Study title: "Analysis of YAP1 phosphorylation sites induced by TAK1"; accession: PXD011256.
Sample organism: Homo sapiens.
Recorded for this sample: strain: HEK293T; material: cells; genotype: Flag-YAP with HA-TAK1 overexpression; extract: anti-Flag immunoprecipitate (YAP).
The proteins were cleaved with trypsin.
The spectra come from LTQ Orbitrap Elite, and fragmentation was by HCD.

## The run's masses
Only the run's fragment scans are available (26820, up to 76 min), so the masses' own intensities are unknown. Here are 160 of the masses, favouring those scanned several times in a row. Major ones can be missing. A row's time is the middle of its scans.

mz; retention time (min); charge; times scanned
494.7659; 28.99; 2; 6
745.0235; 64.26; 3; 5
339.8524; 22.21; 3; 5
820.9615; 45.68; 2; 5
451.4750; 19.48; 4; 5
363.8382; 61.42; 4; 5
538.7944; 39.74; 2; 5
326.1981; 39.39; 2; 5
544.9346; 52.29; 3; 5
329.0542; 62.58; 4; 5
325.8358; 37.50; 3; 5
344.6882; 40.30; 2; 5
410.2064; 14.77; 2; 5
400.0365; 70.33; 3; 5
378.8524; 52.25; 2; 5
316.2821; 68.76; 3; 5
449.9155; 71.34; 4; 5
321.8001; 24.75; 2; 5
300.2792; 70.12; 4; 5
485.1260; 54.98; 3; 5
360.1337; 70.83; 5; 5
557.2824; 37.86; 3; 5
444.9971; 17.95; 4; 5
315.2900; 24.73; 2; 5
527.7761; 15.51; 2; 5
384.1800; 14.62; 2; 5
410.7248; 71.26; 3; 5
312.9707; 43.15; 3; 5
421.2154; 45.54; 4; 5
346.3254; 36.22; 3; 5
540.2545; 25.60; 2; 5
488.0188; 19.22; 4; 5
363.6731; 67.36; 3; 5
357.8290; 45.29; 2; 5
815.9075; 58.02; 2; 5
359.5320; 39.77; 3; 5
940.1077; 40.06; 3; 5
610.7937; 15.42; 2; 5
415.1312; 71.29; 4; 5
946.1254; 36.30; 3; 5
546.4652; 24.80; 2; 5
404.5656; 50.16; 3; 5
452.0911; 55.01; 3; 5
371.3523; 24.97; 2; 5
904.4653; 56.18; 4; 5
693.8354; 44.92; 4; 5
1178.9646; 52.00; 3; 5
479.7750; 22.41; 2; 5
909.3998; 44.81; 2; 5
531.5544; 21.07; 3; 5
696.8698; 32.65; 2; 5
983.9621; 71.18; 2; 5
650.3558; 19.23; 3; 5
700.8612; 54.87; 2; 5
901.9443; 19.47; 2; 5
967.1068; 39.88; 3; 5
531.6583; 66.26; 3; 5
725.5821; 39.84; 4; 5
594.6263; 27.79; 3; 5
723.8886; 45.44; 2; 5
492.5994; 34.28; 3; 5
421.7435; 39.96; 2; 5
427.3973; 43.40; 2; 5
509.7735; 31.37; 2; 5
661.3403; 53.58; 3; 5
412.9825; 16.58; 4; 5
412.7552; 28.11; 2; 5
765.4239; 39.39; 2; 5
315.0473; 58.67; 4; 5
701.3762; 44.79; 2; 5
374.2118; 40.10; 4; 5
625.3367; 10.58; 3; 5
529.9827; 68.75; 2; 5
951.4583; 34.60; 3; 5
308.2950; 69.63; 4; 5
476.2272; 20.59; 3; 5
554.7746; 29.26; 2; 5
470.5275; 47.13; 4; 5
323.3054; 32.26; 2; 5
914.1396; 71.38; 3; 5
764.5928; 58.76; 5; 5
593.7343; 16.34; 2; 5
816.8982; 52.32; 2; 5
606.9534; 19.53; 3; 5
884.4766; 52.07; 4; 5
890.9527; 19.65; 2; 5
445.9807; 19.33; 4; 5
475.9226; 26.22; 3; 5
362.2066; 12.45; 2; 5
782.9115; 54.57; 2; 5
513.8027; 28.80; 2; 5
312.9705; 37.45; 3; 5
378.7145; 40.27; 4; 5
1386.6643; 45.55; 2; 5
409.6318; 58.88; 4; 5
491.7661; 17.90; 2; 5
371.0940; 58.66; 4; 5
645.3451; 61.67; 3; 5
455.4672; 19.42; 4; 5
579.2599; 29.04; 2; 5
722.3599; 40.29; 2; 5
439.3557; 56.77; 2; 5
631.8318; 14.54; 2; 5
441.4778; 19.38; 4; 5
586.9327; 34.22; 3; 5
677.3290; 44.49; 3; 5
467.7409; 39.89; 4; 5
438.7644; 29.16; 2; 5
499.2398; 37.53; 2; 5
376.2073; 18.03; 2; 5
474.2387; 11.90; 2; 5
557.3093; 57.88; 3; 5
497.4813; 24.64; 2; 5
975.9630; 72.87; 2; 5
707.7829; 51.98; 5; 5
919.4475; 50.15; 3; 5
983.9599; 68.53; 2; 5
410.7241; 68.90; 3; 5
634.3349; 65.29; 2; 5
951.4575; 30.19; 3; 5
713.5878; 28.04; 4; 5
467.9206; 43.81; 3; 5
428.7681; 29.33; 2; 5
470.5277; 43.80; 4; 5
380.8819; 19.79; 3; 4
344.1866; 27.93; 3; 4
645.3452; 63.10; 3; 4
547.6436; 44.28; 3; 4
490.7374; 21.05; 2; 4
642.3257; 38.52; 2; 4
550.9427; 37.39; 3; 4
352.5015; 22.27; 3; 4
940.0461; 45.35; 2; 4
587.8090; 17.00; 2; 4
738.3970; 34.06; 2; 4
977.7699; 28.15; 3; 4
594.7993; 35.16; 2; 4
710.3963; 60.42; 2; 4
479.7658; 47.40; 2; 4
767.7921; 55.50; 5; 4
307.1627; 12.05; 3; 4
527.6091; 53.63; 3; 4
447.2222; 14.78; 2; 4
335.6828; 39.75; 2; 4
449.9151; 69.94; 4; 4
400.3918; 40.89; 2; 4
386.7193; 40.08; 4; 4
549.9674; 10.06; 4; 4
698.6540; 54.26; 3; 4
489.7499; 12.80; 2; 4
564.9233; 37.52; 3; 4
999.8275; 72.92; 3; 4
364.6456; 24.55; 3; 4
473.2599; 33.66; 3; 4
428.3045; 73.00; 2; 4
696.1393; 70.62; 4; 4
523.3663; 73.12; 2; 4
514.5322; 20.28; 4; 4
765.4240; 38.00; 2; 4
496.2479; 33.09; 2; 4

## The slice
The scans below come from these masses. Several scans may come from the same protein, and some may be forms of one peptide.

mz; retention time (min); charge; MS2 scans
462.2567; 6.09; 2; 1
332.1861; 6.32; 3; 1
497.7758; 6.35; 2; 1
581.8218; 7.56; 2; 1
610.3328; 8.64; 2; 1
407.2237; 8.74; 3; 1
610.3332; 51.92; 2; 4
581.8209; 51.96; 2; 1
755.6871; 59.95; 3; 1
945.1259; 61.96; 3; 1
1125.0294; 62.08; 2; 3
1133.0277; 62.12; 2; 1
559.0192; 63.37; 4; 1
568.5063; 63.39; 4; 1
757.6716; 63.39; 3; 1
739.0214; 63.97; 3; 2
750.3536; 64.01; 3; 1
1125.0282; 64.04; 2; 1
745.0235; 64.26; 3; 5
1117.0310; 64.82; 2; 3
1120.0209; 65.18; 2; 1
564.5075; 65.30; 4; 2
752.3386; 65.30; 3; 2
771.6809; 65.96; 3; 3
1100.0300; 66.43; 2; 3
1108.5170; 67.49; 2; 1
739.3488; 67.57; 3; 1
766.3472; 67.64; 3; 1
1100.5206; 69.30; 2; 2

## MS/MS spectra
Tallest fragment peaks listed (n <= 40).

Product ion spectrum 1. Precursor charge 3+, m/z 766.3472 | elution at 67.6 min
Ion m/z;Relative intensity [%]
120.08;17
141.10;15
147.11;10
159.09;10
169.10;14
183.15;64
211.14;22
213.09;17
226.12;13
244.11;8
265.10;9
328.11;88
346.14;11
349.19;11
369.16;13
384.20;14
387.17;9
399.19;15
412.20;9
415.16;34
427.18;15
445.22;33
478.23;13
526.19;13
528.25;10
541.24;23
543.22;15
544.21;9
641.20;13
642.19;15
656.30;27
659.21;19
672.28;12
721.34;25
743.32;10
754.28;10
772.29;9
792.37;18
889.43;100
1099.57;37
Peptide call: QS(+79.97)SFEIPDDVPLPAGWEMAK
Probability: 45%
Could also be: QSS(+79.97)FEIPDDVPLPAGWEMAK - 40%
Localization is not certain.
Protein: Transcriptional coactivator YAP1 (YAP1, P46937)
Peak labels, assuming the first: imm. F (120.08) | int(PA-CO) (141.10) | y1+ (147.11) | imm. W (159.09) | int(PA) (169.10) | int(IP-CO) (183.15) | int(IP) (211.14) | int(PD) (213.09) | int(PAG) (226.12) | int(GW) (244.11) | int(PDD) (328.11) | y3+ (349.19) | int(PAGW) (412.20) | int(PDDV) (427.18) | y8++ (445.22) | y4+ (478.23) | int(PAGWE) (541.24) | b5-H2O+ (641.20) | b5-NH3+ (642.19) | b5+ (659.21) | int(PAGWEM) (672.28) | y6+ (721.34) | b6-H2O+ (754.28) | b6+ (772.29) | y7+ (792.37) | y8+ (889.43) | y10+ (1099.57)

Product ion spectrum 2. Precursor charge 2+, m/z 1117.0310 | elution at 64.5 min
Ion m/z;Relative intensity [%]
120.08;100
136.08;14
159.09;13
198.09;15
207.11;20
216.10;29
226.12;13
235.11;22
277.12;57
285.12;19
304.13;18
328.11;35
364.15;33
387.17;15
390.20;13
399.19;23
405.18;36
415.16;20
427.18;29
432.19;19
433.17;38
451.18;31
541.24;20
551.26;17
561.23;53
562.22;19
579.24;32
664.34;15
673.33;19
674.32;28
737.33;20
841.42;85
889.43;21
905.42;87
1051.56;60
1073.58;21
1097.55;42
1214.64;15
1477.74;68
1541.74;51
Peptide call: QSSFEIPDDVPLPAGWEM(+15.99)AK
Probability: 90%
Protein: Transcriptional coactivator YAP1 (YAP1, P46937)
Peak labels: imm. F (120.08) | imm. W (159.09) | b2-H2O+ (198.09) | int(SF-CO) (207.11) | b2+ (216.10) | int(PAG) (226.12) | int(SF) (235.11) | int(FE) (277.12) | b3-H2O+ (285.12) | int(PDD) (328.11) | int(SFE) (364.15) | int(FEI) (390.20) | int(PDDV) (427.18) | b4-H2O+ (432.19) | b4-NH3+ (433.17) | int(SSFE) (451.18) | int(PAGWE) (541.24) | b5-H2O+ (561.23) | b5-NH3+ (562.22) | b5+ (579.24) | y6-CH4SO+ (673.33) | b6-H2O+ (674.32) | y6+ (737.33) | y8-CH4SO+ (841.42) | y8+ (905.42) | y10-CH4SO+ (1051.56) | y10-H2O+ (1097.55) | y11+ (1214.64) | y14-CH4SO+ (1477.74) | y14+ (1541.74)

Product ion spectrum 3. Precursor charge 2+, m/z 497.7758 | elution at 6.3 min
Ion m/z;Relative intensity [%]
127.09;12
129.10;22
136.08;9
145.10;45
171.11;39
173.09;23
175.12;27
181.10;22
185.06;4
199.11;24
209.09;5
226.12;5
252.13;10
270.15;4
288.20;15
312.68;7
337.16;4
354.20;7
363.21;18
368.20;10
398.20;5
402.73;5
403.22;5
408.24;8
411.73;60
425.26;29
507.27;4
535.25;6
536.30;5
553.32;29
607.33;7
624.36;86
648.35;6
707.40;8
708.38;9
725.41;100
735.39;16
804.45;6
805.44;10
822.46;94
Peptide call: ATPTAQHLR
Probability: 99%
Protein: Transcriptional coactivator YAP1 (YAP1, P46937)
Peak labels: a2+ (145.10) | int(TP-CO) (171.11) | b2+ (173.09) | y1+ (175.12) | int(TP-H2O) (181.10) | int(TP) (199.11) | b3-H2O+ (252.13) | b3+ (270.15) | y2+ (288.20) | y5++ (312.68) | int(AQH) (337.16) | y6-H2O++ (354.20) | y6++ (363.21) | int(PTAQ) (398.20) | y7-H2O++ (402.73) | y7-NH3++ (403.22) | y3-NH3+ (408.24) | y7++ (411.73) | y3+ (425.26) | y4-NH3+ (536.30) | y4+ (553.32) | y5-NH3+ (607.33) | y5+ (624.36) | int(PTAQHL) (648.35) | y6-H2O+ (707.40) | y6-NH3+ (708.38) | y6+ (725.41) | y7-H2O+ (804.45) | y7-NH3+ (805.44) | y7+ (822.46)

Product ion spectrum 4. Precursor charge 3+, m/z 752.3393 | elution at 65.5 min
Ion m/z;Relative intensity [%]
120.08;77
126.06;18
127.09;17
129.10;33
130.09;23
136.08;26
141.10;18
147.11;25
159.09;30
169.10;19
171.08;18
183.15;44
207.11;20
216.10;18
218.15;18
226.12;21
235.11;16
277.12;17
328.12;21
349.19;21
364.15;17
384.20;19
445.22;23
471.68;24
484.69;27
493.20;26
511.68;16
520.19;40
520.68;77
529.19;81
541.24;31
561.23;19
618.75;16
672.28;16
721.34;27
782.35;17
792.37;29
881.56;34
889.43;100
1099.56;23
Peptide call: QSSFEIPDDVPLPAGWEMAK + a calcium ion in place of two protons (+37.947 Da) (site open)
Probability: 40%
Could also be: another sequence or form - 60%
Protein: Transcriptional coactivator YAP1 (YAP1, P46937), if the peptide is right
Peak labels: imm. F (120.08) | y1-H2O+ (129.10) | y1-NH3+ (130.09) | y1+ (147.11) | imm. W (159.09) | b2+ (216.10) | y2+ (218.15) | int(PAG) (226.12) | y3+ (349.19) | int(SFE) (364.15) | y8++ (445.22) | int(PAGWE) (541.24) | b5-H2O+ (561.23) | int(PAGWEM) (672.28) | y6+ (721.34) | y14++ (782.35) | y7+ (792.37) | y8+ (889.43) | y10+ (1099.56)

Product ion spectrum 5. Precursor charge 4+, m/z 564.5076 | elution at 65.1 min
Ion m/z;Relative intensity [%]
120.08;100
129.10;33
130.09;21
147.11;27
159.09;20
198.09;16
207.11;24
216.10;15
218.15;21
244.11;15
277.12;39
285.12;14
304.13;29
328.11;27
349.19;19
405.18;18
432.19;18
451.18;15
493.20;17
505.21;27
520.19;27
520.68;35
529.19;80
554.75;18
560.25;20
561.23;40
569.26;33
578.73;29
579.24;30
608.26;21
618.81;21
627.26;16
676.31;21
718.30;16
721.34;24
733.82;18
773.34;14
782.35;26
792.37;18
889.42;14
Peptide call: QSSFEIPDDVPLPAGWEMAK with a calcium ion in place of two protons (+37.947 Da); the site is not settled
Probability: 90%
Protein: Transcriptional coactivator YAP1 (YAP1, P46937)
Peak labels: imm. F (120.08) | y1-H2O+ (129.10) | y1-NH3+ (130.09) | y1+ (147.11) | imm. W (159.09) | b2-H2O+ (198.09) | b2+ (216.10) | y2+ (218.15) | int(GW) (244.11) | int(FE) (277.12) | b3-H2O+ (285.12) | y3+ (349.19) | b4-H2O+ (432.19) | int(SSFE) (451.18) | parent-NH3++++ (560.25) | b5-H2O+ (561.23) | b5+ (579.24) | y12++ (676.31) | y6+ (721.34) | y13++ (733.82) | y14-H2O++ (773.34) | y14++ (782.35) | y7+ (792.37) | y8+ (889.42)

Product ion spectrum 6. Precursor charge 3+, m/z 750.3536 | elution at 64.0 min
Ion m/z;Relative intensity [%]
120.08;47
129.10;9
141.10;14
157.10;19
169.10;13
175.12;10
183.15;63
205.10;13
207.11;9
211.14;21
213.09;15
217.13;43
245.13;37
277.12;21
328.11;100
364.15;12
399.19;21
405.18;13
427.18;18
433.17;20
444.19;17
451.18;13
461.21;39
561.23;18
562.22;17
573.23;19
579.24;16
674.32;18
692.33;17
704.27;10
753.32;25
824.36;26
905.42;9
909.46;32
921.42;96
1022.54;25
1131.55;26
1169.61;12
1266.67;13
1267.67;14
Peptide call: QSSFEIPDDVPLPAGWEM(+31.99)AK
Probability: 30%
Could also be: QSSFEIPDDVPLPAGW(+31.99)EMAK - 10%; another sequence or form - 60%
Localization is not certain.
Protein: Transcriptional coactivator YAP1 (YAP1, P46937), if the peptide is right
Peak labels, assuming the first: imm. F (120.08) | y1-H2O+ (129.10) | int(PDD) (328.11) | y3-NH3+ (364.15) | int(PDDV) (427.18) | b4-NH3+ (433.17) | int(AGWE) (444.19) | int(SSFE) (451.18) | y8++ (461.21) | b5-H2O+ (561.23) | b5-NH3+ (562.22) | b5+ (579.24) | b6-H2O+ (674.32) | b6+ (692.33) | int(PAGWEM(+31.99)) (704.27) | y6+ (753.32) | y7+ (824.36) | y8+ (921.42) | y10+ (1131.55)

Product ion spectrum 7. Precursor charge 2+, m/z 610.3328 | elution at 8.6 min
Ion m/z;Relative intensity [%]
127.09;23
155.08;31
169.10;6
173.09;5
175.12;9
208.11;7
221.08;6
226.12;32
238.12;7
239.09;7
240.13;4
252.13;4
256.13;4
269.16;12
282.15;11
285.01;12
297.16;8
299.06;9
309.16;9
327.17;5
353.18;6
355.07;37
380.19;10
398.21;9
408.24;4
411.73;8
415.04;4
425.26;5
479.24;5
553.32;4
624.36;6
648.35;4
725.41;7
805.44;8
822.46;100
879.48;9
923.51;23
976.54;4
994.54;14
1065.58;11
Relative to scan 3, this peptide measures about 225.11 Da heavier. Recurring here: that scan's y1+, y3+, y4+, y5+, y6+, y7+ and y7++. Shifted by that mass: that scan's b2+ to 398.21 (b5+ here).
Peptide call: GPAATPTAQHLR
Probability: 99%
Protein: Transcriptional coactivator YAP1 (YAP1, P46937)
Peak labels: a2+ (127.09) | b2+ (155.08) | int(PA) (169.10) | int(AT) (173.09) | y1+ (175.12) | b3-H2O+ (208.11) | b3+ (226.12) | int(PAA) (240.13) | a4+ (269.16) | b4+ (297.16) | b5-H2O+ (380.19) | b5+ (398.21) | y3-NH3+ (408.24) | y7++ (411.73) | y3+ (425.26) | y4+ (553.32) | y5+ (624.36) | int(PTAQHL) (648.35) | y6+ (725.41) | y7-NH3+ (805.44) | y7+ (822.46) | y8+ (923.51) | y9-H2O+ (976.54) | y9+ (994.54) | y10+ (1065.58)

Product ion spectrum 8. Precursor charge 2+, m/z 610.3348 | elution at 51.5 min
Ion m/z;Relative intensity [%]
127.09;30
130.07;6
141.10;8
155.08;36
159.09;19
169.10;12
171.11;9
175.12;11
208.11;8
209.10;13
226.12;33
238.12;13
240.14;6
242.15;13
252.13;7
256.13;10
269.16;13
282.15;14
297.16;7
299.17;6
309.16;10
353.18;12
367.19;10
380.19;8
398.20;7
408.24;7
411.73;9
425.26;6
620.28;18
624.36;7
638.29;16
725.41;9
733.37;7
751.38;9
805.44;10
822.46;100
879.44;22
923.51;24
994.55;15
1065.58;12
Same precursor as scan 7, but 43 min later. The peaks in common include that scan's y3+, y5+, y6+, y7+, y7++, y8+, y9+ and y10+.
Peptide call: GPAATPTAQHLR
Probability: 99%
Protein: Transcriptional coactivator YAP1 (YAP1, P46937)
Peak labels: a2+ (127.09) | int(PA-CO) (141.10) | b2+ (155.08) | int(PA) (169.10) | y1+ (175.12) | b3-H2O+ (208.11) | b3+ (226.12) | int(PAA) (240.14) | a4+ (269.16) | b4+ (297.16) | b5-H2O+ (380.19) | b5+ (398.20) | y3-NH3+ (408.24) | y7++ (411.73) | y3+ (425.26) | y5+ (624.36) | y6+ (725.41) | y7-NH3+ (805.44) | y7+ (822.46) | y8+ (923.51) | y9+ (994.55) | y10+ (1065.58)

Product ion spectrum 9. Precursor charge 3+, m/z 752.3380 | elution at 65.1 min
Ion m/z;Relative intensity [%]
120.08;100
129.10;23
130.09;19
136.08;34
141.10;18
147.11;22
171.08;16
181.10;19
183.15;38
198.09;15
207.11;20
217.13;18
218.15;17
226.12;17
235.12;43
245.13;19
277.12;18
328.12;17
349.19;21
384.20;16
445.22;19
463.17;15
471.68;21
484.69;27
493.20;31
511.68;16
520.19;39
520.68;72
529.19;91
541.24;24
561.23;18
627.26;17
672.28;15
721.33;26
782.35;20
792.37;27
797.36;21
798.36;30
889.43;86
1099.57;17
Peptide call: QSSFEIPDDVPLPAGWEMAK and a calcium ion in place of two protons (+37.947 Da), position not fixed by the fragments
Probability: 40%
Could also be: another sequence or form - 60%
Protein: Transcriptional coactivator YAP1 (YAP1, P46937), if the peptide is right
Peak labels: imm. F (120.08) | y1-H2O+ (129.10) | y1-NH3+ (130.09) | y1+ (147.11) | b2-H2O+ (198.09) | y2+ (218.15) | int(PAG) (226.12) | y3+ (349.19) | y8++ (445.22) | int(PAGWE) (541.24) | b5-H2O+ (561.23) | int(PAGWEM) (672.28) | y6+ (721.33) | y14++ (782.35) | y7+ (792.37) | y8+ (889.43) | y10+ (1099.57)

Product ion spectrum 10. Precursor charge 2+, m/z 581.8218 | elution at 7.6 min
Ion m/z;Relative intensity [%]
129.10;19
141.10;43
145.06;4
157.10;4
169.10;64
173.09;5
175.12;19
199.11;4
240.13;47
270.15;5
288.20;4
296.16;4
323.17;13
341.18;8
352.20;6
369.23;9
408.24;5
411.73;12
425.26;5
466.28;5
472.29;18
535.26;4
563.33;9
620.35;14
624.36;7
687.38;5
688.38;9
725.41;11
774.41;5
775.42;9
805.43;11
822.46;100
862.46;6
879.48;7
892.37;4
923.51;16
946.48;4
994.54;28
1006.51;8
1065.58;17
Relative to scan 7, this peptide measures about 57.02 Da lighter. Recurring here: scan 7's y3+, y5+, y6+, y7+, y7++, y8+, y9+ and y10+. Shifted by that mass: scan 7's b3+ to 169.10 (b2+ here), b4+ to 240.13 (b3+ here), b5+ to 341.18 (b4+ here).
Peptide call: PAATPTAQHLR
Probability: 99%
Protein: Transcriptional coactivator YAP1 (YAP1, P46937)
Peak labels: a2+ (141.10) | b2+ (169.10) | int(AT) (173.09) | y1+ (175.12) | int(TP) (199.11) | b3+ (240.13) | int(ATP) (270.15) | y2+ (288.20) | b4-H2O+ (323.17) | b4+ (341.18) | y3-NH3+ (408.24) | y7++ (411.73) | y3+ (425.26) | y5+ (624.36) | y6+ (725.41) | y7-NH3+ (805.43) | y7+ (822.46) | y8+ (923.51) | y9+ (994.54) | y10+ (1065.58)

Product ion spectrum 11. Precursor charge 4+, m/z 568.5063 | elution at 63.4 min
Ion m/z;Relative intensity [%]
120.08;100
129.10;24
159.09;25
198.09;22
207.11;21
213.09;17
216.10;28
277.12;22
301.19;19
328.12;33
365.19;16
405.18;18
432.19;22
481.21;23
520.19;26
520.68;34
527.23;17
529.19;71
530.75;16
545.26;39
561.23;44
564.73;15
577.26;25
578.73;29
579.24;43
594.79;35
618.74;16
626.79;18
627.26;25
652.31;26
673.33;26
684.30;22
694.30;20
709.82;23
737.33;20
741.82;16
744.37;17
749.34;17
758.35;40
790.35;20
Peptide call: no peptide assigned

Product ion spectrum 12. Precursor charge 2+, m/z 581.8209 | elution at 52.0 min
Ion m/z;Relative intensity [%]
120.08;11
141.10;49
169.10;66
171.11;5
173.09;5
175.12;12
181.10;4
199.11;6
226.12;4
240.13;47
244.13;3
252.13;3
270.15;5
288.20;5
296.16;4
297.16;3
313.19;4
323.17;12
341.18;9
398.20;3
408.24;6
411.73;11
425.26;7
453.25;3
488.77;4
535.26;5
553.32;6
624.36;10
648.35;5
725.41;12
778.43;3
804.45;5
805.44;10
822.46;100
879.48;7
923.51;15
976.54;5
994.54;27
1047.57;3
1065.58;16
The same precursor as scan 10, but 44 min later. The peaks in common include that scan's y3+, y5+, y6+, y7+, y7++, y8+, y9+ and y10+.
Peptide call: PAATPTAQHLR
Probability: 99%
Protein: Transcriptional coactivator YAP1 (YAP1, P46937)
Peak labels: a2+ (141.10) | b2+ (169.10) | int(TP-CO) (171.11) | int(AT) (173.09) | y1+ (175.12) | int(TP-H2O) (181.10) | int(TP) (199.11) | int(AAT-H2O) (226.12) | b3+ (240.13) | int(AAT) (244.13) | int(ATP-H2O) (252.13) | int(ATP) (270.15) | y2+ (288.20) | a4+ (313.19) | b4-H2O+ (323.17) | b4+ (341.18) | int(PTAQ) (398.20) | y3-NH3+ (408.24) | y7++ (411.73) | y3+ (425.26) | y8-H2O++ (453.25) | y9-H2O++ (488.77) | int(PTAQH) (535.26) | y4+ (553.32) | y5+ (624.36) | int(PTAQHL) (648.35) | y6+ (725.41) | y7-H2O+ (804.45) | y7-NH3+ (805.44) | y7+ (822.46) | y8+ (923.51) | y9-H2O+ (976.54) | y9+ (994.54) | y10-H2O+ (1047.57) | y10+ (1065.58)

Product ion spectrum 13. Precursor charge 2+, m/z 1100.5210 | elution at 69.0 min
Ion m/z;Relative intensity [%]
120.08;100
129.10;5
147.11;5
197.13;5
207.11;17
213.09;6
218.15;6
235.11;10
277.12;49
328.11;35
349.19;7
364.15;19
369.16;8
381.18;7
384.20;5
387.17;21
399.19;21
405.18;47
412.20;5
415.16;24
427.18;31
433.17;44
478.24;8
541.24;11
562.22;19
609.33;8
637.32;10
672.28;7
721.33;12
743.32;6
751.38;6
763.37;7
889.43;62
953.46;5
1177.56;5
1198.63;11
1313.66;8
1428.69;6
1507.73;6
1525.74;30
Against scan 5, the neutral mass is about 54.97 Da lighter. Recurring here: scan 5's y1+, y2+, y3+, y6+ and y8+.
Peptide call: (-17.03)-QSSFEIPDDVPLPAGWEMAK
Probability: 99%
Protein: Transcriptional coactivator YAP1 (YAP1, P46937)
Peak labels: imm. F (120.08) | y1-H2O+ (129.10) | y1+ (147.11) | int(VP) (197.13) | int(SF-CO) (207.11) | int(PD) (213.09) | y2+ (218.15) | int(SF) (235.11) | int(FE) (277.12) | int(PDD) (328.11) | y3+ (349.19) | int(SFE) (364.15) | a4+ (405.18) | int(PAGW) (412.20) | b4-H2O+ (415.16) | int(PDDV) (427.18) | b4+ (433.17) | y4+ (478.24) | int(PAGWE) (541.24) | b5+ (562.22) | int(PDDVPL) (637.32) | int(PAGWEM) (672.28) | y6+ (721.33) | y14++ (763.37) | y8+ (889.43) | y11+ (1198.63) | y12+ (1313.66) | y13+ (1428.69) | y14-H2O+ (1507.73) | y14+ (1525.74)

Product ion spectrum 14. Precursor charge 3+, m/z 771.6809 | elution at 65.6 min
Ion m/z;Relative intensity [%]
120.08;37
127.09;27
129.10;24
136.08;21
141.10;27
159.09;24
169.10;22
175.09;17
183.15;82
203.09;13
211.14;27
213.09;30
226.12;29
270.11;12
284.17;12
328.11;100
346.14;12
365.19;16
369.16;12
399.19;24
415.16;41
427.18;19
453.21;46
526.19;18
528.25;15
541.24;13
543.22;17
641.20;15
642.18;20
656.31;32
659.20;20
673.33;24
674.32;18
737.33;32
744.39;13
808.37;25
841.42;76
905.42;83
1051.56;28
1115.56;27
Peptide call: QSS(+79.97)FEIPDDVPLPAGWEM(+15.99)AK
Probability: 45%
Could also be: QS(+79.97)SFEIPDDVPLPAGWEM(+15.99)AK - 45%
Localization is not certain.
Protein: Transcriptional coactivator YAP1 (YAP1, P46937)
Peak labels, assuming the first: imm. F (120.08) | y1-H2O+ (129.10) | imm. W (159.09) | int(PAG) (226.12) | int(PDD) (328.11) | y3+ (365.19) | int(PDDV) (427.18) | y8++ (453.21) | int(PAGWE) (541.24) | b5-H2O+ (641.20) | b5-NH3+ (642.18) | b5+ (659.20) | y6-CH4SO+ (673.33) | y6+ (737.33) | y7+ (808.37) | y8-CH4SO+ (841.42) | y8+ (905.42) | y10-CH4SO+ (1051.56) | y10+ (1115.56)

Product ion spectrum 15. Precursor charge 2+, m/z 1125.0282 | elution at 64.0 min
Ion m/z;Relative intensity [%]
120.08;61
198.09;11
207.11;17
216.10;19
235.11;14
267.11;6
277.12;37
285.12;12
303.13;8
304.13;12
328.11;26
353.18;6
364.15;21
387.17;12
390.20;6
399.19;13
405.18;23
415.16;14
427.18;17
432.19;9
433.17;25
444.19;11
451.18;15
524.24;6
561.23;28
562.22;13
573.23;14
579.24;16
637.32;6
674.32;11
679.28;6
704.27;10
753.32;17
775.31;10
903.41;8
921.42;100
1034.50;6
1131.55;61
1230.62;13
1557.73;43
Peptide call: QSSFEIPDDVPLPAGWEM(+31.99)AK
Probability: 30%
Could also be: QSSFEIPDDVPLPAGW(+31.99)EMAK - 10%; another sequence or form - 60%
Localization is not certain.
Protein: Transcriptional coactivator YAP1 (YAP1, P46937), if the peptide is right
Peak labels, assuming the first: imm. F (120.08) | b2-H2O+ (198.09) | int(SF-CO) (207.11) | b2+ (216.10) | int(SF) (235.11) | int(FE) (277.12) | b3-H2O+ (285.12) | b3+ (303.13) | int(PDD) (328.11) | y3-NH3+ (364.15) | int(FEI) (390.20) | int(PDDV) (427.18) | b4-H2O+ (432.19) | b4-NH3+ (433.17) | int(AGWE) (444.19) | int(SSFE) (451.18) | int(PDDVP) (524.24) | b5-H2O+ (561.23) | b5-NH3+ (562.22) | b5+ (579.24) | int(PDDVPL) (637.32) | b6-H2O+ (674.32) | y5-NH3+ (679.28) | int(PAGWEM(+31.99)) (704.27) | y6+ (753.32) | y8-H2O+ (903.41) | y8+ (921.42) | y9+ (1034.50) | y10+ (1131.55) | y11+ (1230.62) | y14+ (1557.73)

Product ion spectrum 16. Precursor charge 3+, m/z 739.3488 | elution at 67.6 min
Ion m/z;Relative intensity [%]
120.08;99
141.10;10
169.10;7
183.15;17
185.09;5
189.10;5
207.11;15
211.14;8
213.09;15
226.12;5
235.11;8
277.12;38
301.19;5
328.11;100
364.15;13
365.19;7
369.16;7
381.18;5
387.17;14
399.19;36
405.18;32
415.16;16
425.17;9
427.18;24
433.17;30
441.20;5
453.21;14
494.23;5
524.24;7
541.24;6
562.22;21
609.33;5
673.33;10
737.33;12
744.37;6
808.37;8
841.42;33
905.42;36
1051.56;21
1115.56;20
Compared with scan 13, the neutral mass is about 16.00 Da heavier. Recurring here: that scan's b4+ and b5+. Shifted by that mass: scan 13's y3+ to 365.19, y4+ to 494.23, y6+ to 737.33, y8+ to 905.42.
Peptide call: (-17.03)-QSSFEIPDDVPLPAGWEM(+15.99)AK
Probability: 90%
Protein: Transcriptional coactivator YAP1 (YAP1, P46937)
Peak labels: imm. F (120.08) | int(PAG) (226.12) | y3-CH4SO+ (301.19) | int(PDD) (328.11) | int(SFE) (364.15) | y3+ (365.19) | a4+ (405.18) | b4-H2O+ (415.16) | int(PDDV) (427.18) | b4+ (433.17) | int(IPDD) (441.20) | y8++ (453.21) | y4+ (494.23) | int(PDDVP) (524.24) | int(PAGWE) (541.24) | b5+ (562.22) | y6-CH4SO+ (673.33) | y6+ (737.33) | y7-CH4SO+ (744.37) | y7+ (808.37) | y8-CH4SO+ (841.42) | y8+ (905.42) | y10-CH4SO+ (1051.56) | y10+ (1115.56)

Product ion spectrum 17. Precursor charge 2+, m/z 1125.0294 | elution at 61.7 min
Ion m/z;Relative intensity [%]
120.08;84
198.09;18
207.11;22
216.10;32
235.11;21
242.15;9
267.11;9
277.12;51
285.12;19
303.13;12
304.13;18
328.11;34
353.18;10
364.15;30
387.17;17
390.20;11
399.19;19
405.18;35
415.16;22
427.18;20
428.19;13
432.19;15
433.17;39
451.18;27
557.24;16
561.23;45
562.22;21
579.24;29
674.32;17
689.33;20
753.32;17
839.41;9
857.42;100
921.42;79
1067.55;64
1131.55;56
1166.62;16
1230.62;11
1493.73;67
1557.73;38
Peptide call: QSSFEIPDDVPLPAGW(+15.99)EM(+15.99)AK
Probability: 35%
Could also be: another sequence or form - 65%
Protein: Transcriptional coactivator YAP1 (YAP1, P46937), if the peptide is right
Peak labels: imm. F (120.08) | b2-H2O+ (198.09) | int(SF-CO) (207.11) | b2+ (216.10) | int(SF) (235.11) | int(FE) (277.12) | b3-H2O+ (285.12) | b3+ (303.13) | int(PDD) (328.11) | int(SFE) (364.15) | int(FEI) (390.20) | int(PDDV) (427.18) | int(PAGW(+15.99)) (428.19) | b4-H2O+ (432.19) | b4-NH3+ (433.17) | int(SSFE) (451.18) | int(PAGW(+15.99)E) (557.24) | b5-H2O+ (561.23) | b5-NH3+ (562.22) | b5+ (579.24) | b6-H2O+ (674.32) | y6-CH4SO+ (689.33) | y6+ (753.32) | y8-CH4SO+ (857.42) | y8+ (921.42) | y10-CH4SO+ (1067.55) | y10+ (1131.55) | y11-CH4SO+ (1166.62) | y11+ (1230.62) | y14-CH4SO+ (1493.73) | y14+ (1557.73)

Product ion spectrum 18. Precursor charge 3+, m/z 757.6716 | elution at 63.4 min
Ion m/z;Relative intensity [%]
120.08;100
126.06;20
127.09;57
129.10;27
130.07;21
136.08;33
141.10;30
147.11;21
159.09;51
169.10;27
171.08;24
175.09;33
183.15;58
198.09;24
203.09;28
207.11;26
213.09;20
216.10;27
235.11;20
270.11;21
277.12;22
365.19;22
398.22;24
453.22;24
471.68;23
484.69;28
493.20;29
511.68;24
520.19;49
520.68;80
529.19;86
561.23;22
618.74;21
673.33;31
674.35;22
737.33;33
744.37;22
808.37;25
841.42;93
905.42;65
Peptide call: QSSFEIPDDVPLPAGWEM(+15.99)AK, carrying a calcium ion in place of two protons (+37.947 Da) at an undetermined site
Probability: 40%
Could also be: another sequence or form - 60%
Protein: Transcriptional coactivator YAP1 (YAP1, P46937), if the peptide is right
Peak labels: imm. F (120.08) | y1-H2O+ (129.10) | y1+ (147.11) | imm. W (159.09) | b2-H2O+ (198.09) | b2+ (216.10) | y3+ (365.19) | y8++ (453.22) | int(GWEM(+15.99)) (520.19) | b5-H2O+ (561.23) | y6-CH4SO+ (673.33) | y6+ (737.33) | y7-CH4SO+ (744.37) | y7+ (808.37) | y8-CH4SO+ (841.42) | y8+ (905.42)

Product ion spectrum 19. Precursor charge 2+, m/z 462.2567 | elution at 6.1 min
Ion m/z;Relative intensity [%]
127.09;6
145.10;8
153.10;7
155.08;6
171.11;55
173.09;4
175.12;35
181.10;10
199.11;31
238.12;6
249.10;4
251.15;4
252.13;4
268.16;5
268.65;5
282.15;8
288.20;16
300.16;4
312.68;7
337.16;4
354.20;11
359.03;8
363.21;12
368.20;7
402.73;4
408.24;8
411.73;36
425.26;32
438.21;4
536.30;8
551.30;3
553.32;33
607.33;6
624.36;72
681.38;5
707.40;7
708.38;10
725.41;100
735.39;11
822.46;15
Against scan 3, this peptide measures about 71.04 Da lighter. The peaks in common include scan 3's y3+, y4+, y5+, y5++, y6+, y6++, y7+ and y7++. Moved by the same mass: that scan's b3+ to 199.11 (b2+ here).
Peptide call: TPTAQHLR
Probability: 99%
Protein: Transcriptional coactivator YAP1 (YAP1, P46937)
Peak labels: int(TA-CO) (145.10) | int(TA-H2O) (155.08) | a2+ (171.11) | int(TA) (173.09) | y1+ (175.12) | b2-H2O+ (181.10) | b2+ (199.11) | int(HL) (251.15) | y4-NH3++ (268.65) | b3-H2O+ (282.15) | y2+ (288.20) | b3+ (300.16) | y5++ (312.68) | int(AQH) (337.16) | y6-H2O++ (354.20) | y6++ (363.21) | y7-H2O++ (402.73) | y3-NH3+ (408.24) | y7++ (411.73) | y3+ (425.26) | int(TAQH) (438.21) | y4-NH3+ (536.30) | y4+ (553.32) | y5-NH3+ (607.33) | y5+ (624.36) | y6-H2O+ (707.40) | y6-NH3+ (708.38) | y6+ (725.41) | y7+ (822.46)

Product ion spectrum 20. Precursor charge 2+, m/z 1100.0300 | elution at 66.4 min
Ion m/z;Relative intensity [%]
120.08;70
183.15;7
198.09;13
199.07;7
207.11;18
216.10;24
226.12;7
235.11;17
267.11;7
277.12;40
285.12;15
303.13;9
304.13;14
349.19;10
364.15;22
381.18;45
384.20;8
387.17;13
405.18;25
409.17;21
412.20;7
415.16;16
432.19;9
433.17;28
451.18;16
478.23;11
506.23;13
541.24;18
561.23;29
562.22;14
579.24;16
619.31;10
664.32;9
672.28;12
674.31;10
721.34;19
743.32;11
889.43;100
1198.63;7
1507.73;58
Peptide call: QSSFEIPD(-18.01)DVPLPAGWEMAK
Probability: 45%
Could also be: QSSFEIPDD(-18.01)VPLPAGWEMAK - 45%
Localization is not certain.
Protein: Transcriptional coactivator YAP1 (YAP1, P46937)
Peak labels, assuming the first: imm. F (120.08) | b2-H2O+ (198.09) | b2-NH3+ (199.07) | int(SF-CO) (207.11) | b2+ (216.10) | int(PAG) (226.12) | int(SF) (235.11) | int(FE) (277.12) | b3-H2O+ (285.12) | b3+ (303.13) | y3+ (349.19) | int(SFE) (364.15) | int(PD(-18.01)DV) (409.17) | int(PAGW) (412.20) | b4-H2O+ (432.19) | b4-NH3+ (433.17) | int(SSFE) (451.18) | y4+ (478.23) | int(PD(-18.01)DVP) (506.23) | int(PAGWE) (541.24) | b5-H2O+ (561.23) | b5+ (579.24) | int(PD(-18.01)DVPL) (619.31) | y5+ (664.32) | int(PAGWEM) (672.28) | b6-H2O+ (674.31) | y6+ (721.34) | y8+ (889.43) | y11+ (1198.63) | y14+ (1507.73)

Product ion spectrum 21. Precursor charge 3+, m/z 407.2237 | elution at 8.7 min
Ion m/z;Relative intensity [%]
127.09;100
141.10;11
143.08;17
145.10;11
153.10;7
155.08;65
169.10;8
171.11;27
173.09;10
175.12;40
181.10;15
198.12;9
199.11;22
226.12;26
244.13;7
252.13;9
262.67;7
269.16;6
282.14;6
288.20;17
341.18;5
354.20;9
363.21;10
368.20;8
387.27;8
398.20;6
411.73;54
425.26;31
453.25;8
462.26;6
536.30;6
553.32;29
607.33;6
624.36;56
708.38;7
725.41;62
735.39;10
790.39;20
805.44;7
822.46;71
The same neutral mass as scan 7, at another charge and at about the same time. Shared peaks include scan 7's b5+, y1+, y3+, y4+, y5+, y6+, y7+ and y7++.
Peptide call: GPAATPTAQHLR
Probability: 99%
Protein: Transcriptional coactivator YAP1 (YAP1, P46937)
Peak labels: a2+ (127.09) | int(PA-CO) (141.10) | int(AA) (143.08) | int(AT-CO) (145.10) | b2+ (155.08) | int(PA) (169.10) | int(TP-CO) (171.11) | int(AT) (173.09) | y1+ (175.12) | int(TP-H2O) (181.10) | a3+ (198.12) | int(TP) (199.11) | b3+ (226.12) | int(AAT) (244.13) | y2+ (288.20) | int(PAAT) (341.18) | y6-H2O++ (354.20) | y6++ (363.21) | b5+ (398.20) | y7++ (411.73) | y3+ (425.26) | y8-H2O++ (453.25) | y8++ (462.26) | y4-NH3+ (536.30) | y4+ (553.32) | y5-NH3+ (607.33) | y5+ (624.36) | y6-NH3+ (708.38) | y6+ (725.41) | y7-NH3+ (805.44) | y7+ (822.46)

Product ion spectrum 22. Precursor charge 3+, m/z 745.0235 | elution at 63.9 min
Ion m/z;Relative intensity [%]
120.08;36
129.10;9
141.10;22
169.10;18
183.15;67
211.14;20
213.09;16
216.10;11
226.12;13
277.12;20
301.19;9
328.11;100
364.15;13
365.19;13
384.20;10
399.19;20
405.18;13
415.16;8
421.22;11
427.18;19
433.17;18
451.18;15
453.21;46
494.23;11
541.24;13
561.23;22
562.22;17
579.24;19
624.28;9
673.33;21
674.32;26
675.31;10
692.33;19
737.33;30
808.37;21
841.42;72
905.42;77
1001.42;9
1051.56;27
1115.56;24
The same neutral mass as scan 2, in a different charge state. Shared peaks include that scan's b2+, b5+, y6+ and y8+.
Peptide call: QSSFEIPDDVPLPAGWEM(+15.99)AK
Probability: 90%
Protein: Transcriptional coactivator YAP1 (YAP1, P46937)
Peak labels: imm. F (120.08) | y1-H2O+ (129.10) | int(PA-CO) (141.10) | int(PA) (169.10) | int(IP-CO) (183.15) | int(IP) (211.14) | int(PD) (213.09) | b2+ (216.10) | int(PAG) (226.12) | int(FE) (277.12) | y3-CH4SO+ (301.19) | int(PDD) (328.11) | int(SFE) (364.15) | y3+ (365.19) | y8-CH4SO++ (421.22) | int(PDDV) (427.18) | b4-NH3+ (433.17) | int(SSFE) (451.18) | y8++ (453.21) | y4+ (494.23) | int(PAGWE) (541.24) | b5-H2O+ (561.23) | b5-NH3+ (562.22) | b5+ (579.24) | y6-CH4SO+ (673.33) | b6-H2O+ (674.32) | b6+ (692.33) | y6+ (737.33) | y7+ (808.37) | y8-CH4SO+ (841.42) | y8+ (905.42) | b9-H2O+ (1001.42) | y10-CH4SO+ (1051.56) | y10+ (1115.56)

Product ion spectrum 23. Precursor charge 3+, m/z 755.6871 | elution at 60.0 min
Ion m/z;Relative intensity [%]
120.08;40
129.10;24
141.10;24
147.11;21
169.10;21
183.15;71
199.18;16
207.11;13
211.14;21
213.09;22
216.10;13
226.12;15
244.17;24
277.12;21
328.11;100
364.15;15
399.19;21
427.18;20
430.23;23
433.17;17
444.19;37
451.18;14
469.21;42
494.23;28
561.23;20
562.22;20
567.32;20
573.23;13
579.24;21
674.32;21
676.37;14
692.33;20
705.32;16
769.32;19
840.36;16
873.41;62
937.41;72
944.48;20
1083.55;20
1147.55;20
Peptide call: QSSFEIPDDVPLPAGW(+31.99)EM(+15.99)AK
Probability: 40%
Could also be: another sequence or form - 60%
Protein: Transcriptional coactivator YAP1 (YAP1, P46937), if the peptide is right
Peak labels: imm. F (120.08) | y1-H2O+ (129.10) | y1+ (147.11) | b2+ (216.10) | int(PAG) (226.12) | int(PDD) (328.11) | int(SFE) (364.15) | int(PDDV) (427.18) | y4-CH4SO+ (430.23) | b4-NH3+ (433.17) | int(PAGW(+31.99)) (444.19) | int(SSFE) (451.18) | y8++ (469.21) | y4+ (494.23) | b5-H2O+ (561.23) | b5-NH3+ (562.22) | int(PAGW(+31.99)E) (573.23) | b5+ (579.24) | b6-H2O+ (674.32) | b6+ (692.33) | y6-CH4SO+ (705.32) | y6+ (769.32) | y7+ (840.36) | y8-CH4SO+ (873.41) | y8+ (937.41) | y10-CH4SO+ (1083.55) | y10+ (1147.55)

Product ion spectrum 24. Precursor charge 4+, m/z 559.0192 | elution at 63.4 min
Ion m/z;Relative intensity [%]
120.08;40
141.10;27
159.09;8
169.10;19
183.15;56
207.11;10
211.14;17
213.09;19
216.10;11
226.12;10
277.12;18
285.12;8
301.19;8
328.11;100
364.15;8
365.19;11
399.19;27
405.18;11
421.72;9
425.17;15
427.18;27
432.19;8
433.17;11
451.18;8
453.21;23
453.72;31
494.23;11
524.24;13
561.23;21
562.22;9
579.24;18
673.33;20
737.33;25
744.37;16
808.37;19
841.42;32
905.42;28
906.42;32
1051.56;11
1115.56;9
Same neutral mass as scan 2, in a different charge state. Recurring here: scan 2's b2+, b5+, y6+ and y8+.
Peptide call: QSSFEIPDDVPLPAGWEM(+15.99)AK
Probability: 90%
Protein: Transcriptional coactivator YAP1 (YAP1, P46937)
Peak labels: imm. F (120.08) | imm. W (159.09) | b2+ (216.10) | int(PAG) (226.12) | b3-H2O+ (285.12) | y3-CH4SO+ (301.19) | int(PDD) (328.11) | int(SFE) (364.15) | y3+ (365.19) | int(PDDV) (427.18) | b4-H2O+ (432.19) | b4-NH3+ (433.17) | int(SSFE) (451.18) | y8++ (453.21) | y4+ (494.23) | int(PDDVP) (524.24) | b5-H2O+ (561.23) | b5+ (579.24) | y6-CH4SO+ (673.33) | y6+ (737.33) | y7-CH4SO+ (744.37) | y7+ (808.37) | y8-CH4SO+ (841.42) | y8+ (905.42) | y8+ isotope (906.42) | y10-CH4SO+ (1051.56) | y10+ (1115.56)

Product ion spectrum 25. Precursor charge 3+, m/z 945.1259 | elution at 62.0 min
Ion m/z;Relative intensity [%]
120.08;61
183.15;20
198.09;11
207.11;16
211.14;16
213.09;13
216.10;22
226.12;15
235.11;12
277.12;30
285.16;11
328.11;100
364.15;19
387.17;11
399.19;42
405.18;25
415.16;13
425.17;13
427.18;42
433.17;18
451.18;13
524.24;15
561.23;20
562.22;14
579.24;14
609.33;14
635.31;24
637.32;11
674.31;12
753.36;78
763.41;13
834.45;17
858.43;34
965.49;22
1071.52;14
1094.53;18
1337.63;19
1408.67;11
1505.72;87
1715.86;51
Compared with scan 5, this peptide measures about 578.35 Da heavier. Recurring here: that scan's b2+ and b5+. Moved by the same mass, divided by the ion's charge: that scan's y14++ to 1071.52 (y20++ here).
Peptide call: QSSFEIPDDVPLPAGWEMAKTSSGQR
Probability: 90%
Protein: Transcriptional coactivator YAP1 (YAP1, P46937)
Peak labels: imm. F (120.08) | int(IP-CO) (183.15) | b2-H2O+ (198.09) | int(SF-CO) (207.11) | int(IP) (211.14) | int(PD) (213.09) | b2+ (216.10) | int(PAG) (226.12) | int(SF) (235.11) | int(FE) (277.12) | int(PDD) (328.11) | int(SFE) (364.15) | int(PDDV) (427.18) | b4-NH3+ (433.17) | int(SSFE) (451.18) | int(PDDVP) (524.24) | b5-H2O+ (561.23) | b5-NH3+ (562.22) | b5+ (579.24) | y6+ (635.31) | int(PDDVPL) (637.32) | b6-H2O+ (674.31) | y14++ (753.36) | y7+ (763.41) | y8+ (834.45) | y16++ (858.43) | y9+ (965.49) | y20++ (1071.52) | y10+ (1094.53) | y12+ (1337.63) | y13+ (1408.67) | y14+ (1505.72) | y16+ (1715.86)

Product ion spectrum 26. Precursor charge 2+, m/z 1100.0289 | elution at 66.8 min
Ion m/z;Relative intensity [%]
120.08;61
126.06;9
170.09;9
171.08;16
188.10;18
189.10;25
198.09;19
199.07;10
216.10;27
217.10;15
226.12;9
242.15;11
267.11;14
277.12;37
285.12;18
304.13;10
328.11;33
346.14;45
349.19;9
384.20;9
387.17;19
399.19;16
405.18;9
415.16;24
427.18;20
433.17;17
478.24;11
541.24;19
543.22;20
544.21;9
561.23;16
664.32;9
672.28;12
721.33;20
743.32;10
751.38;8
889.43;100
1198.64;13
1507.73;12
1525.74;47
Against scan 13, this peptide measures about 0.98 Da lighter. Recurring here: that scan's y3+, y4+, y6+, y8+, y11+ and y14+. Shifted by that mass: scan 13's b5+ to 561.23.
Peptide call: QSS(-18.01)FEIPDDVPLPAGWEMAK
Probability: 85%
Could also be: another sequence or form - 15%
Protein: Transcriptional coactivator YAP1 (YAP1, P46937)
Peak labels: imm. F (120.08) | a2+ (188.10) | int(S(-18.01)F-CO) (189.10) | b2-H2O+ (198.09) | b2-NH3+ (199.07) | b2+ (216.10) | int(S(-18.01)F) (217.10) | int(PAG) (226.12) | b3-H2O+ (267.11) | int(FE) (277.12) | b3+ (285.12) | int(SS(-18.01)F) (304.13) | int(PDD) (328.11) | int(S(-18.01)FE) (346.14) | y3+ (349.19) | b4-NH3+ (415.16) | int(PDDV) (427.18) | int(SS(-18.01)FE) (433.17) | y4+ (478.24) | int(PAGWE) (541.24) | b5-H2O+ (543.22) | b5-NH3+ (544.21) | b5+ (561.23) | y5+ (664.32) | int(PAGWEM) (672.28) | y6+ (721.33) | y8+ (889.43) | y11+ (1198.64) | y14-H2O+ (1507.73) | y14+ (1525.74)

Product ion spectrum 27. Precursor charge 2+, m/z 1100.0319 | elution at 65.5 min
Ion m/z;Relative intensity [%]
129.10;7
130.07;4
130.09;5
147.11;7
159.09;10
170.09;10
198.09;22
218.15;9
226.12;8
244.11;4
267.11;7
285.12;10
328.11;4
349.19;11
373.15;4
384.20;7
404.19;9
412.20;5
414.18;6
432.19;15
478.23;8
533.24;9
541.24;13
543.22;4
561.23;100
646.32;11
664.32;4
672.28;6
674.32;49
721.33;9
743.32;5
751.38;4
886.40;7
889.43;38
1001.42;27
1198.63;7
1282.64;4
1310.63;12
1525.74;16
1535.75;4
Peptide call: QS(-18.01)SFEIPDDVPLPAGWEMAK
Probability: 40%
Could also be: QSS(-18.01)FEIPDDVPLPAGWEMAK - 40%; another sequence or form - 20%
Localization is not certain.
Protein: Transcriptional coactivator YAP1 (YAP1, P46937)
Peak labels, assuming the first: y1-H2O+ (129.10) | y1-NH3+ (130.09) | y1+ (147.11) | imm. W (159.09) | a2+ (170.09) | b2+ (198.09) | y2+ (218.15) | int(PAG) (226.12) | int(GW) (244.11) | b3-H2O+ (267.11) | b3+ (285.12) | int(PDD) (328.11) | y3+ (349.19) | int(GWE) (373.15) | a4+ (404.19) | int(PAGW) (412.20) | b4-H2O+ (414.18) | b4+ (432.19) | y4+ (478.23) | a5+ (533.24) | int(PAGWE) (541.24) | b5-H2O+ (543.22) | b5+ (561.23) | a6+ (646.32) | y5+ (664.32) | int(PAGWEM) (672.28) | b6+ (674.32) | y6+ (721.33) | b8+ (886.40) | y8+ (889.43) | b9+ (1001.42) | y11+ (1198.63) | a12+ (1282.64) | b12+ (1310.63) | y14+ (1525.74) | b15+ (1535.75)

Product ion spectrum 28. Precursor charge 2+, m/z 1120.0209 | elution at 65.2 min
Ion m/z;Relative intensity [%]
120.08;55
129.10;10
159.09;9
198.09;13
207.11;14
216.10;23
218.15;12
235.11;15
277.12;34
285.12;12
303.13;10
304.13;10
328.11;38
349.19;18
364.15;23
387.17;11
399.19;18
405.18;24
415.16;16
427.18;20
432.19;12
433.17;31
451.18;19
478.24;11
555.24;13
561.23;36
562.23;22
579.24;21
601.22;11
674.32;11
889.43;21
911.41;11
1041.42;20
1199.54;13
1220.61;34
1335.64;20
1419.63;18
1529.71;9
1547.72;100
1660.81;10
Peptide call: QSSFEIPDDVPLPAGWEMAK + a sodium ion in place of a proton (+21.982 Da) (site open)
Probability: 40%
Could also be: another sequence or form - 60%
Protein: Transcriptional coactivator YAP1 (YAP1, P46937), if the peptide is right
Peak labels: imm. F (120.08) | y1-H2O+ (129.10) | imm. W (159.09) | b2-H2O+ (198.09) | int(SF-CO) (207.11) | b2+ (216.10) | y2+ (218.15) | int(SF) (235.11) | int(FE) (277.12) | b3-H2O+ (285.12) | b3+ (303.13) | y3+ (349.19) | int(SFE) (364.15) | b4-H2O+ (432.19) | b4-NH3+ (433.17) | int(SSFE) (451.18) | y4+ (478.24) | b5-H2O+ (561.23) | b5+ (579.24) | b6-H2O+ (674.32) | y8+ (889.43) | b9+ (1041.42) | y14-H2O+ (1529.71) | y14+ (1547.72) | y15+ (1660.81)

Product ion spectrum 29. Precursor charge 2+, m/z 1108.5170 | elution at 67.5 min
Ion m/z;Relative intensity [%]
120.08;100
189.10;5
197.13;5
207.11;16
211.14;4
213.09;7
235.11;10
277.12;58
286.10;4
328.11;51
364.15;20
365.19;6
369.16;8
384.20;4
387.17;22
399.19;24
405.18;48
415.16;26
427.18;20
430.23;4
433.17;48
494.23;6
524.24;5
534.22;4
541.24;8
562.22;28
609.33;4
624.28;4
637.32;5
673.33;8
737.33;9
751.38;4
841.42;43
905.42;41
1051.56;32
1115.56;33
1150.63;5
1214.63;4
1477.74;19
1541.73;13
The same neutral mass as scan 16, at another charge and at about the same time. Shared peaks include scan 16's b4+, b5+, y3+, y4+, y6+, y8+ and y10+.
Peptide call: (-17.03)-QSSFEIPDDVPLPAGWEM(+15.99)AK
Probability: 99%
Protein: Transcriptional coactivator YAP1 (YAP1, P46937)
Peak labels: imm. F (120.08) | int(VP) (197.13) | int(SF-CO) (207.11) | int(IP) (211.14) | int(PD) (213.09) | int(SF) (235.11) | int(FE) (277.12) | b3+ (286.10) | int(PDD) (328.11) | int(SFE) (364.15) | y3+ (365.19) | a4+ (405.18) | b4-H2O+ (415.16) | int(PDDV) (427.18) | y4-CH4SO+ (430.23) | b4+ (433.17) | y4+ (494.23) | int(PDDVP) (524.24) | a5+ (534.22) | int(PAGWE) (541.24) | b5+ (562.22) | int(PDDVPL) (637.32) | y6-CH4SO+ (673.33) | y6+ (737.33) | y8-CH4SO+ (841.42) | y8+ (905.42) | y10-CH4SO+ (1051.56) | y10+ (1115.56) | y11-CH4SO+ (1150.63) | y11+ (1214.63) | y14-CH4SO+ (1477.74) | y14+ (1541.73)

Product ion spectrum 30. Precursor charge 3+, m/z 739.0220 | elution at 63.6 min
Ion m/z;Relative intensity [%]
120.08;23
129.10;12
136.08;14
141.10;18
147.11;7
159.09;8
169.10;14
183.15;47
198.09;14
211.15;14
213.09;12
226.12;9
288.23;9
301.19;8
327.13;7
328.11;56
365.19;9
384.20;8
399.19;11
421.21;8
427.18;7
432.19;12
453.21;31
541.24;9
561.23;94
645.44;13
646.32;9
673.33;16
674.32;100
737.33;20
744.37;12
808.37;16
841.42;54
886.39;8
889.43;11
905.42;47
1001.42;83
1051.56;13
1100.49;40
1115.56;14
Peptide call: QSSFEIPD(-18.01)DVPLPAGWEM(+15.99)AK
Probability: 25%
Could also be: QSS(-18.01)FEIPDDVPLPAGWEM(+15.99)AK - 20%; QSSFEIPDD(-18.01)VPLPAGWEM(+15.99)AK - 20%; QS(-18.01)SFEIPDDVPLPAGWEM(+15.99)AK - 15%; another sequence or form - 20%
Localization is not certain.
Protein: Transcriptional coactivator YAP1 (YAP1, P46937), if the peptide is right
Peak labels, assuming the first: imm. F (120.08) | y1-H2O+ (129.10) | int(PA-CO) (141.10) | y1+ (147.11) | imm. W (159.09) | int(PA) (169.10) | int(IP-CO) (183.15) | b2-H2O+ (198.09) | int(IP) (211.15) | int(PAG) (226.12) | y3-CH4SO+ (301.19) | y3+ (365.19) | y8-CH4SO++ (421.21) | b4-H2O+ (432.19) | y8++ (453.21) | int(PAGWE) (541.24) | b5-H2O+ (561.23) | y6-CH4SO+ (673.33) | b6-H2O+ (674.32) | y6+ (737.33) | y7-CH4SO+ (744.37) | y7+ (808.37) | y8-CH4SO+ (841.42) | b8+ (886.39) | y8+ (905.42) | b9+ (1001.42) | y10-CH4SO+ (1051.56) | b10+ (1100.49) | y10+ (1115.56)

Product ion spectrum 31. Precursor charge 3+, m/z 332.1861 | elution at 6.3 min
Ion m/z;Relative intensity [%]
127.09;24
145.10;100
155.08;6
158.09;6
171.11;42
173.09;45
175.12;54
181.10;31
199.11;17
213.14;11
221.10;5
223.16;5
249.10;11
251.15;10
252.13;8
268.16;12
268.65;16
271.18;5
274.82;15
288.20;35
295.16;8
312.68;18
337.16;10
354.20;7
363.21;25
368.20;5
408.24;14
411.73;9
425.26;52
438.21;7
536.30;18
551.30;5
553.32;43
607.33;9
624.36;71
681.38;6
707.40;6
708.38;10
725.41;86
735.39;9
Same neutral mass as scan 3, at another charge and at about the same time. The peaks in common include that scan's y2+, y3+, y4+, y5+, y5++, y6+, y6++ and y7++.
Peptide call: ATPTAQHLR
Probability: 99%
Protein: Transcriptional coactivator YAP1 (YAP1, P46937)
Peak labels: a2+ (145.10) | b2-H2O+ (155.08) | y1-NH3+ (158.09) | int(TP-CO) (171.11) | b2+ (173.09) | y1+ (175.12) | int(TP-H2O) (181.10) | int(TP) (199.11) | y3++ (213.14) | int(HL-CO) (223.16) | int(HL) (251.15) | b3-H2O+ (252.13) | y4-NH3++ (268.65) | y2-NH3+ (271.18) | y7+++ (274.82) | y2+ (288.20) | y5++ (312.68) | int(AQH) (337.16) | y6-H2O++ (354.20) | y6++ (363.21) | y3-NH3+ (408.24) | y7++ (411.73) | y3+ (425.26) | int(TAQH) (438.21) | y4-NH3+ (536.30) | y4+ (553.32) | y5-NH3+ (607.33) | y5+ (624.36) | y6-H2O+ (707.40) | y6-NH3+ (708.38) | y6+ (725.41)

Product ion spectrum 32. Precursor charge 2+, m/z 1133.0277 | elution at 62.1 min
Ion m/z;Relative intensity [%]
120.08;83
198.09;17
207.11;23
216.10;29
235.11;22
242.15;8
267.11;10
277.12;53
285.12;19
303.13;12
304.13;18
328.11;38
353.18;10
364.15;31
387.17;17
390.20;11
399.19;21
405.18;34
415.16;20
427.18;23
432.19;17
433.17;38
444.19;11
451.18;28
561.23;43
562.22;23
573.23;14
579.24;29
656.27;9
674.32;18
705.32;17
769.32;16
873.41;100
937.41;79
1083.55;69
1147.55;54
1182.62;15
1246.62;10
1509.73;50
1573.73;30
Peptide call: QSSFEIPDDVPLPAGW(+31.99)EM(+15.99)AK
Probability: 35%
Could also be: another sequence or form - 65%
Protein: Transcriptional coactivator YAP1 (YAP1, P46937), if the peptide is right
Peak labels: imm. F (120.08) | b2-H2O+ (198.09) | int(SF-CO) (207.11) | b2+ (216.10) | int(SF) (235.11) | int(FE) (277.12) | b3-H2O+ (285.12) | b3+ (303.13) | int(PDD) (328.11) | int(SFE) (364.15) | int(FEI) (390.20) | int(PDDV) (427.18) | b4-H2O+ (432.19) | b4-NH3+ (433.17) | int(PAGW(+31.99)) (444.19) | int(SSFE) (451.18) | b5-H2O+ (561.23) | int(PAGW(+31.99)E) (573.23) | b5+ (579.24) | b6-H2O+ (674.32) | y6-CH4SO+ (705.32) | y6+ (769.32) | y8-CH4SO+ (873.41) | y8+ (937.41) | y10-CH4SO+ (1083.55) | y10+ (1147.55) | y11-CH4SO+ (1182.62) | y11+ (1246.62) | y14-CH4SO+ (1509.73) | y14+ (1573.73)

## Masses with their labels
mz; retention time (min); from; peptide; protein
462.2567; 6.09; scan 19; TPTAQHLR; YAP1
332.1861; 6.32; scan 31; ATPTAQHLR; YAP1
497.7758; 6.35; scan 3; ATPTAQHLR; YAP1
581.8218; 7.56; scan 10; PAATPTAQHLR; YAP1
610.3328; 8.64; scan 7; GPAATPTAQHLR; YAP1
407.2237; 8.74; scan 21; GPAATPTAQHLR; YAP1
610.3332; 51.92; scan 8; GPAATPTAQHLR; YAP1
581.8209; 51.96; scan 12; PAATPTAQHLR; YAP1
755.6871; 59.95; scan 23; QSSFEIPDDVPLPAGW(+31.99)EM(+15.99)AK (only a guess); YAP1, if the peptide is right
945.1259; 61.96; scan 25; QSSFEIPDDVPLPAGWEMAKTSSGQR; YAP1
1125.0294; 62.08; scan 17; QSSFEIPDDVPLPAGW(+15.99)EM(+15.99)AK (only a guess); YAP1, if the peptide is right
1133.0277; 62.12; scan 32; QSSFEIPDDVPLPAGW(+31.99)EM(+15.99)AK (only a guess); YAP1, if the peptide is right
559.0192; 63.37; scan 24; QSSFEIPDDVPLPAGWEM(+15.99)AK; YAP1
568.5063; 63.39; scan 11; unknown; -
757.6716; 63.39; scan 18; QSSFEIPDDVPLPAGWEM(+15.99)AK with a calcium ion in place of two protons (+37.947 Da) (unlocalised) (only a guess); YAP1, if the peptide is right
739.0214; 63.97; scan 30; QSSFEIPD(-18.01)DVPLPAGWEM(+15.99)AK (only a guess); YAP1, if the peptide is right
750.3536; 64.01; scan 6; QSSFEIPDDVPLPAGWEM(+31.99)AK (only a guess); YAP1, if the peptide is right
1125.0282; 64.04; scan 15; QSSFEIPDDVPLPAGWEM(+31.99)AK (only a guess); YAP1, if the peptide is right
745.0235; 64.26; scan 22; QSSFEIPDDVPLPAGWEM(+15.99)AK; YAP1
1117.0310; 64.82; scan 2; QSSFEIPDDVPLPAGWEM(+15.99)AK; YAP1
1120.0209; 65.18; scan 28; QSSFEIPDDVPLPAGWEMAK with a sodium ion in place of a proton (+21.982 Da) (unlocalised) (only a guess); YAP1, if the peptide is right
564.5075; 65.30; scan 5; QSSFEIPDDVPLPAGWEMAK + a calcium ion in place of two protons (+37.947 Da) (site open); YAP1
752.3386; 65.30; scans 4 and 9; QSSFEIPDDVPLPAGWEMAK + a calcium ion in place of two protons (+37.947 Da) (site open) (only a guess); YAP1, if the peptide is right
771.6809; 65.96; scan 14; QSS(+79.97)FEIPDDVPLPAGWEM(+15.99)AK (site uncertain); YAP1
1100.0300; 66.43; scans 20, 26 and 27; QSS(-18.01)FEIPDDVPLPAGWEMAK; YAP1
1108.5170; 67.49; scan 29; (-17.03)-QSSFEIPDDVPLPAGWEM(+15.99)AK; YAP1
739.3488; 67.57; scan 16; (-17.03)-QSSFEIPDDVPLPAGWEM(+15.99)AK; YAP1
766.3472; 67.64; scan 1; QS(+79.97)SFEIPDDVPLPAGWEMAK (site uncertain); YAP1
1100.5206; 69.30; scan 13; (-17.03)-QSSFEIPDDVPLPAGWEMAK; YAP1

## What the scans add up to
- Scans 1, 2, 3, 5, 7, 8, 10, 12, 13, 14, 16, 19, 20, 21, 22, 24, 25, 26, 27, 29 and 31: 6 peptides of Transcriptional coactivator YAP1 (YAP1, P46937). These scans cover residues 150-187 of its 504 residues. Scans 4, 6, 9, 15, 17, 18, 23, 28, 30 and 32 may belong here too.